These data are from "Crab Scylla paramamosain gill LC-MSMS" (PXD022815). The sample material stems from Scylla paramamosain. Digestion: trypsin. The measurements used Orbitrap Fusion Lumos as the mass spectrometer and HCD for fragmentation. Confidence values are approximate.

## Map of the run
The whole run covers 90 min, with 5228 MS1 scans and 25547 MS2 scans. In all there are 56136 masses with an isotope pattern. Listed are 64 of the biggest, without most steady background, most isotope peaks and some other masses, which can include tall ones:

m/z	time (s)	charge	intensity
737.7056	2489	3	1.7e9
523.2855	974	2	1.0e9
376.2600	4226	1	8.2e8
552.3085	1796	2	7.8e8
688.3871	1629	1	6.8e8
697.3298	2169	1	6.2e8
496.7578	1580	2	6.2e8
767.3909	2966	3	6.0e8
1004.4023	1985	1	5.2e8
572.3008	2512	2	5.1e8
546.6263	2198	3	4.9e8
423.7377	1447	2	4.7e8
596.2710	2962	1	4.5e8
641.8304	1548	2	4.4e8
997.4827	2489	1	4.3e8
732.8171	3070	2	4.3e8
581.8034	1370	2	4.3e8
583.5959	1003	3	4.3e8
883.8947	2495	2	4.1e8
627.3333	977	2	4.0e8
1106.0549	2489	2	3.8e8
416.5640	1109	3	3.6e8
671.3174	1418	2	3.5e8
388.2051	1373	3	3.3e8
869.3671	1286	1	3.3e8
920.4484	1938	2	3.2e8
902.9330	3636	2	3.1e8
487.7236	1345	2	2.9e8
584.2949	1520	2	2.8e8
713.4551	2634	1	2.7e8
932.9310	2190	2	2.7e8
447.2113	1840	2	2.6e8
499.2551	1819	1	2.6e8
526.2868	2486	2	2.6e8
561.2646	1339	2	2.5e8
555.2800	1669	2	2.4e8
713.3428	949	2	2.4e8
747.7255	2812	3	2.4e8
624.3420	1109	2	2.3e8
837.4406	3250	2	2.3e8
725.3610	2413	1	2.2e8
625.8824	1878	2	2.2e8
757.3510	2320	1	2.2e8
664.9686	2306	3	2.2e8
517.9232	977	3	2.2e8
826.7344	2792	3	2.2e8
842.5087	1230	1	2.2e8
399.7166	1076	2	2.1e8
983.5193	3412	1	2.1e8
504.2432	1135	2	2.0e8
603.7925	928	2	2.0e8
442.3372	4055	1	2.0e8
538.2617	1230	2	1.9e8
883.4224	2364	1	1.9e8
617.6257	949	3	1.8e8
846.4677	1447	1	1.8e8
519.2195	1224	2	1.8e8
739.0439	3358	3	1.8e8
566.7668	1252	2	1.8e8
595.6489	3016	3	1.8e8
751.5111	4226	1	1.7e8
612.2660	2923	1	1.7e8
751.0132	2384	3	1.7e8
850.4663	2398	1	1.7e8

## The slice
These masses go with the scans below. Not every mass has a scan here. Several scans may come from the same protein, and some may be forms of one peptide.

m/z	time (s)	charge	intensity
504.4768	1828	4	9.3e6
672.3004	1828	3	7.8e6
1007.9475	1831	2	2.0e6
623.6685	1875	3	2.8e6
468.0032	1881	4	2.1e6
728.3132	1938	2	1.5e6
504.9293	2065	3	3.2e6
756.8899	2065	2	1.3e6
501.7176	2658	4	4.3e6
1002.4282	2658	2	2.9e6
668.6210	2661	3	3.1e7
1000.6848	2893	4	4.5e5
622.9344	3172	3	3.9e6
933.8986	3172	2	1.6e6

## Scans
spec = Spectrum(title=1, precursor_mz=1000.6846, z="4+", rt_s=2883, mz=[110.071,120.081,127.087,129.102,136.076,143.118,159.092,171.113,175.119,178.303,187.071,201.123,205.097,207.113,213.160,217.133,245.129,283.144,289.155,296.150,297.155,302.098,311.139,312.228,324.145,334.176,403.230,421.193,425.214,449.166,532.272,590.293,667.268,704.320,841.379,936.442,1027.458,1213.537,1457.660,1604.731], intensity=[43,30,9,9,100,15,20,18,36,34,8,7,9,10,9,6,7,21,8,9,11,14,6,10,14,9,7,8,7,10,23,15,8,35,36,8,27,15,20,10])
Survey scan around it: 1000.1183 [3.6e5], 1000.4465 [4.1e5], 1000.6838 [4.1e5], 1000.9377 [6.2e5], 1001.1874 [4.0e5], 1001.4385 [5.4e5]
Suggested sequence: VAYFGEDIGM[+15.9949]NSHHVHWHM[+15.9949]DFPFWWHGDEIDR
Estimated confidence: high
Source protein: Tyrosinase copper-binding domain-containing protein (O3P69_004988, A0AAW0UDF1)
What each peak is: Imm-Y at 136.08; Imm-H at 110.07; y7 at 841.38; y1 at 175.12; y6 at 704.32; Imm-F at 120.08; y8 at 1027.46; y4 at 532.27; int. YF-CO at 283.14; Imm-W at 159.09; y11 at 1457.66; b2 at 171.11; a2 at 143.12; int. HW at 324.15; int. GED at 302.10; y12 at 1604.73; int. FGED at 449.17; b3 at 334.18; int. FG at 205.10; int. HW-CO at 296.15; y7(2+) at 421.19; int. GE at 187.07; int. FP at 245.13; y3 at 403.23; int. YF at 311.14; int. FP-CO at 217.13

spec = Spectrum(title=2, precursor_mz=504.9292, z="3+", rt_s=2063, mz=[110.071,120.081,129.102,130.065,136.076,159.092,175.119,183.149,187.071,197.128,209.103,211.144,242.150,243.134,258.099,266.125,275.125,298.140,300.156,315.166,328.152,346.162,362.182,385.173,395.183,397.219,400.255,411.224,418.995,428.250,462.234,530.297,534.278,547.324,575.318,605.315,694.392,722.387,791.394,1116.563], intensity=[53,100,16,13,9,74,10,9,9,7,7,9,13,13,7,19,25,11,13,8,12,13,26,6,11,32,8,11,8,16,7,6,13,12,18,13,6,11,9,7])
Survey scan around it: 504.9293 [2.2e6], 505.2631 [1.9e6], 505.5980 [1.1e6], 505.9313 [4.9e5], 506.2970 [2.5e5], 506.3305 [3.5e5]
Suggested sequence: KGELFFWAHHQL
Estimated confidence: very high
Source protein: Tyrosinase copper-binding domain-containing protein (O3P69_004988, A0AAW0UDF1)
What each peak is: Imm-F at 120.08; Imm-W at 159.09; Imm-H at 110.07; y3 at 397.22; int. HH at 275.13; int. HQ at 266.13; b5 at 575.32; b4 at 428.25; y2-NH3 at 243.13; int. GEL at 300.16; y2-H2O at 242.15; y4 at 534.28; int. AHH at 346.16; y5 at 605.32; a5 at 547.32; b3-NH3 at 298.14; b6 at 722.39; int. WAH at 395.18; b4-NH3 at 411.22; int. GE at 187.07; y6 at 791.39; b3 at 315.17; a4 at 400.26; y11(3+) at 462.23; b9 at 1116.56; int. AH at 209.10; a6 at 694.39

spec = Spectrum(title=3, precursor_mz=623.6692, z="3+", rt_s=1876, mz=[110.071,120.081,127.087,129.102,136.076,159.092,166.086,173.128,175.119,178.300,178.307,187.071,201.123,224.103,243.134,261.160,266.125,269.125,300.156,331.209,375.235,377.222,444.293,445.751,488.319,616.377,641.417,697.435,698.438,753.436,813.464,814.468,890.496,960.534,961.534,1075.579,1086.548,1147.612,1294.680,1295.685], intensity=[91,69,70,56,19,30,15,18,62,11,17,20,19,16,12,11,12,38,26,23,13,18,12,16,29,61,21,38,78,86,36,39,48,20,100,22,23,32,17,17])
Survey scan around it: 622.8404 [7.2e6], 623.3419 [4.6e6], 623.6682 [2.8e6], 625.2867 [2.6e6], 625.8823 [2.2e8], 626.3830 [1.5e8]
Compared with scan 2, this peptide measures about 356.22 Da heavier. Moved by the same mass: scan 2's y3 to 753.44 (y6 here), y4 to 890.50 (y7 here), y5 to 961.53 (y8 here), y6 to 1147.61 (y9 here).
Suggested sequence: KGELFFWAHHQLTVR
Estimated confidence: very high
Source protein: Tyrosinase copper-binding domain-containing protein (O3P69_004988, A0AAW0UDF1)
What each peak is: y8 at 961.53; Imm-H at 110.07; y6 at 753.44; Imm-F at 120.08; y1 at 175.12; y5 at 616.38; y7 at 890.50; y9 at 1147.61; Imm-W at 159.09; y4 at 488.32; int. GEL at 300.16; int. GE at 187.07; int. TV at 201.12; y6(2+) at 377.22; int. TV-CO at 173.13; y10 isotope at 1295.69; y10 at 1294.68; y7(2+) at 445.75; y3 at 375.24; int. EL at 243.13; int. HQ at 266.13; int. LF at 261.16

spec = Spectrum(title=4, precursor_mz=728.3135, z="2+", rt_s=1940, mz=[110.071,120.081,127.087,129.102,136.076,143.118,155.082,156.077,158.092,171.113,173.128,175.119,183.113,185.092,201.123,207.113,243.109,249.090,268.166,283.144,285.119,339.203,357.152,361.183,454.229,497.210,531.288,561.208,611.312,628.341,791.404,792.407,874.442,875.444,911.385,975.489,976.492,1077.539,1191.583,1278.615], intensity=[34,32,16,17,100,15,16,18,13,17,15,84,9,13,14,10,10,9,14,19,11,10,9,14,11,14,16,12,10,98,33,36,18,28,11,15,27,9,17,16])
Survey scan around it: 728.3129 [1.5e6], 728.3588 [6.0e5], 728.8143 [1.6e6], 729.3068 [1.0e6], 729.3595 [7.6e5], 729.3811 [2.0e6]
Suggested sequence: VAYFGEDIGM[+15.9949]NSH
Estimated confidence: moderate
Source protein: Tyrosinase copper-binding domain-containing protein (O3P69_004988, A0AAW0UDF1), if the peptide is right
What each peak is: Imm-Y at 136.08; Imm-H at 110.07; Imm-F at 120.08; y1 at 156.08; b2 at 171.11; a2 at 143.12; y5-CH4SO at 497.21; y5 at 561.21; y9-CH4SO at 911.39; y2 at 243.11; y3 at 357.15

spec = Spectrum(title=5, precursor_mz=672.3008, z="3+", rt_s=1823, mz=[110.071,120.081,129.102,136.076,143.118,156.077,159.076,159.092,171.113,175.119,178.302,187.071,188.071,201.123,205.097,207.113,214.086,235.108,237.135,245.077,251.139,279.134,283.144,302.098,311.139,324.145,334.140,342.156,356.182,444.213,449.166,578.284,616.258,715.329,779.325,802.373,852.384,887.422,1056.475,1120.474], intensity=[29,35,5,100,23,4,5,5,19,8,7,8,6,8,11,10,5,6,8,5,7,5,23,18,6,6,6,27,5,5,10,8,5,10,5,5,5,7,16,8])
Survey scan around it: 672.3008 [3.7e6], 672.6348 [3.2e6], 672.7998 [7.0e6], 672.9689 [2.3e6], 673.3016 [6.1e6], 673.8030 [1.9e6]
Suggested sequence: VAYFGEDIGM[+15.9949]NSHHVHW
Estimated confidence: high
Source protein: Tyrosinase copper-binding domain-containing protein (O3P69_004988, A0AAW0UDF1)
What each peak is: Imm-Y at 136.08; Imm-F at 120.08; Imm-H at 110.07; y2 at 342.16; a2 at 143.12; int. YF-CO at 283.14; b2 at 171.11; int. GED at 302.10; y9-CH4SO at 1056.48; y1 at 205.10; int. FGED at 449.17; int. AY-CO at 207.11; y4 at 578.28; y9 at 1120.47; int. HV at 237.14; int. GE at 187.07; int. FGE at 334.14; int. YF at 311.14; y2-H2O at 324.15; int. AY at 235.11; Imm-W at 159.09; y6 at 802.37; b14-NH3(2+) at 779.33; int. GE-CO at 159.08; int. ED at 245.08

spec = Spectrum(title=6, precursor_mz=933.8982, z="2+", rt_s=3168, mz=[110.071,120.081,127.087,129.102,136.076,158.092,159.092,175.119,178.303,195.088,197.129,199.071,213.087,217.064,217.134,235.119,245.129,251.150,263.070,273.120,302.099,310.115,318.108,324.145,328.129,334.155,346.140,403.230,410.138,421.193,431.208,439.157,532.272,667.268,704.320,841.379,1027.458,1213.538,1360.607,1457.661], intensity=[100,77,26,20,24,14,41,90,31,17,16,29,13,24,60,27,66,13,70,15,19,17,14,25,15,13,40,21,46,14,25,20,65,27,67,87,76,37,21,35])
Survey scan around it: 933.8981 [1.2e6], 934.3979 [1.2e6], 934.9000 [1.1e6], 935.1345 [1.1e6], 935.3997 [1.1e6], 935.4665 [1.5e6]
Relative to scan 1, the neutral mass is about 2132.93 Da lighter. Recurring here: that scan's y1, y3, y4, y6, y7, y7(2+), y8 and y11.
Suggested sequence: M[+15.9949]DFPFWWHGDEIDR
Estimated confidence: very high
Source protein: Tyrosinase copper-binding domain-containing protein (O3P69_004988, A0AAW0UDF1)
What each peak is: Imm-H at 110.07; y1 at 175.12; y7 at 841.38; Imm-F at 120.08; y8 at 1027.46; b2 at 263.07; y6 at 704.32; int. FP at 245.13; y4 at 532.27; int. FP-CO at 217.13; b3 at 410.14; Imm-W at 159.09; b3-CH4SO at 346.14; y9 at 1213.54; y11 at 1457.66; b2-CH4SO at 199.07; int. PFW at 431.21; int. WH at 324.15; y3 at 403.23; y10 at 1360.61; int. HGDE at 439.16; int. GDE at 302.10; int. HG at 195.09; int. HGD at 310.12; y2-NH3 at 273.12; y1-NH3 at 158.09; y7(2+) at 421.19; int. FW at 334.16

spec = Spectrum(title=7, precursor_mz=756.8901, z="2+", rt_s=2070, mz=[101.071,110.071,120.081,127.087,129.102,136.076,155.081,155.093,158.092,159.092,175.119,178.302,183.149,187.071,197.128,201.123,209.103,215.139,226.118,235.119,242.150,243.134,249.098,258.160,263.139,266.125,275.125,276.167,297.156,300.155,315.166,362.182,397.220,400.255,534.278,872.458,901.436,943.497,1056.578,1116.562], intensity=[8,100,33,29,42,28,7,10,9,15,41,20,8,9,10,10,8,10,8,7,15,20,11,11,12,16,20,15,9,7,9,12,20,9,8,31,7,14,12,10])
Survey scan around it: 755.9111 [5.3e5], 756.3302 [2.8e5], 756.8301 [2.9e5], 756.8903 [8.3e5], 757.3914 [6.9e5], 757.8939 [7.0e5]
The same neutral mass as scan 2, at another charge and at about the same time. The peaks in common include that scan's b3, b9, y3 and y4.
Suggested sequence: KGELFFWAHHQL
Estimated confidence: moderate
Source protein: Tyrosinase copper-binding domain-containing protein (O3P69_004988, A0AAW0UDF1), if the peptide is right
What each peak is: Imm-H at 110.07; Imm-F at 120.08; y3 at 397.22; y2-NH3 at 243.13; Imm-W at 159.09; y2-H2O at 242.15; b9 at 1116.56; b3-H2O at 297.16; b3 at 315.17; Imm-Q at 101.07; y4 at 534.28; int. GEL at 300.16

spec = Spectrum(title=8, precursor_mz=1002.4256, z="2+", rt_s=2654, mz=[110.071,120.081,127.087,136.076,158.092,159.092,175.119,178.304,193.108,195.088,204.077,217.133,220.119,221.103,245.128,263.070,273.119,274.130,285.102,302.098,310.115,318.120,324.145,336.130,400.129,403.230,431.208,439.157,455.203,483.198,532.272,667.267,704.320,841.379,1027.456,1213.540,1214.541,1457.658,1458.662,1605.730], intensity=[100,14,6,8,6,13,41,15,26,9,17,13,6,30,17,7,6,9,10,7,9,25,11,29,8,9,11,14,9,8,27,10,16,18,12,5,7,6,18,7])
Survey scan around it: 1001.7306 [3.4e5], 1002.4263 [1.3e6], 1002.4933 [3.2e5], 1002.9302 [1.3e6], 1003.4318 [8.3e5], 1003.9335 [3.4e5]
Against scan 6, this peptide measures about 137.05 Da heavier. Shared peaks include that scan's y1, y3, y4, y6, y7, y8, y9 and y11. Shifted by that mass: that scan's b2 to 400.13 (b3 here).
Suggested sequence: HM[+15.9949]DFPFWWHGDEIDR
Estimated confidence: very high
Source protein: Tyrosinase copper-binding domain-containing protein (O3P69_004988, A0AAW0UDF1)
What each peak is: Imm-H at 110.07; y1 at 175.12; b2-CH4SO at 221.10; b3-CH4SO at 336.13; y4 at 532.27; y7 at 841.38; int. FP at 245.13; y6 at 704.32; Imm-F at 120.08; int. HGDE at 439.16; int. FP-CO at 217.13; Imm-W at 159.09; y8 at 1027.46; int. WH at 324.15; int. PFW at 431.21; b2 at 285.10; y3 at 403.23; int. HGD at 310.12; int. HG at 195.09; b3 at 400.13; b4-CH4SO at 483.20; y9 isotope at 1214.54; int. M[+15.9949]D at 263.07; int. GDE at 302.10; y2-NH3 at 273.12; y11 at 1457.66; y1-NH3 at 158.09; y9 at 1213.54

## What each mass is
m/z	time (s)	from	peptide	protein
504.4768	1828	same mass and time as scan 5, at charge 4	VAYFGEDIGM[+15.9949]NSHHVHW	Tyrosinase copper-binding domain-containing protein (A0AAW0UDF1)
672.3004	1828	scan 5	VAYFGEDIGM[+15.9949]NSHHVHW	Tyrosinase copper-binding domain-containing protein (A0AAW0UDF1)
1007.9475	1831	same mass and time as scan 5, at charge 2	VAYFGEDIGM[+15.9949]NSHHVHW	Tyrosinase copper-binding domain-containing protein (A0AAW0UDF1)
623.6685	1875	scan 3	KGELFFWAHHQLTVR	Tyrosinase copper-binding domain-containing protein (A0AAW0UDF1)
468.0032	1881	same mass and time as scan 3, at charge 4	KGELFFWAHHQLTVR	Tyrosinase copper-binding domain-containing protein (A0AAW0UDF1)
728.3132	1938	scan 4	VAYFGEDIGM[+15.9949]NSH (uncertain)	Tyrosinase copper-binding domain-containing protein (A0AAW0UDF1), if the peptide is right
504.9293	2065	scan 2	KGELFFWAHHQL	Tyrosinase copper-binding domain-containing protein (A0AAW0UDF1)
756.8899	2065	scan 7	KGELFFWAHHQL (uncertain)	Tyrosinase copper-binding domain-containing protein (A0AAW0UDF1), if the peptide is right
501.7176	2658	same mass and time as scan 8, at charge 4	HM[+15.9949]DFPFWWHGDEIDR	Tyrosinase copper-binding domain-containing protein (A0AAW0UDF1)
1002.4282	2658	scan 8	HM[+15.9949]DFPFWWHGDEIDR	Tyrosinase copper-binding domain-containing protein (A0AAW0UDF1)
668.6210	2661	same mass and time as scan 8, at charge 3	HM[+15.9949]DFPFWWHGDEIDR	Tyrosinase copper-binding domain-containing protein (A0AAW0UDF1)
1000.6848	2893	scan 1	VAYFGEDIGM[+15.9949]NSHHVHWHM[+15.9949]DFPFWWHGDEIDR	Tyrosinase copper-binding domain-containing protein (A0AAW0UDF1)
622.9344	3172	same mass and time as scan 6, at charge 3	M[+15.9949]DFPFWWHGDEIDR	Tyrosinase copper-binding domain-containing protein (A0AAW0UDF1)
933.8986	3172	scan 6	M[+15.9949]DFPFWWHGDEIDR	Tyrosinase copper-binding domain-containing protein (A0AAW0UDF1)

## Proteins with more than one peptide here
- Scans 1, 2, 3, 5, 6 and 8: 6 peptides of Tyrosinase copper-binding domain-containing protein (O3P69_004988, A0AAW0UDF1). These scans cover residues 197-243 of its 834 residues. Scans 4 and 7 may belong here too.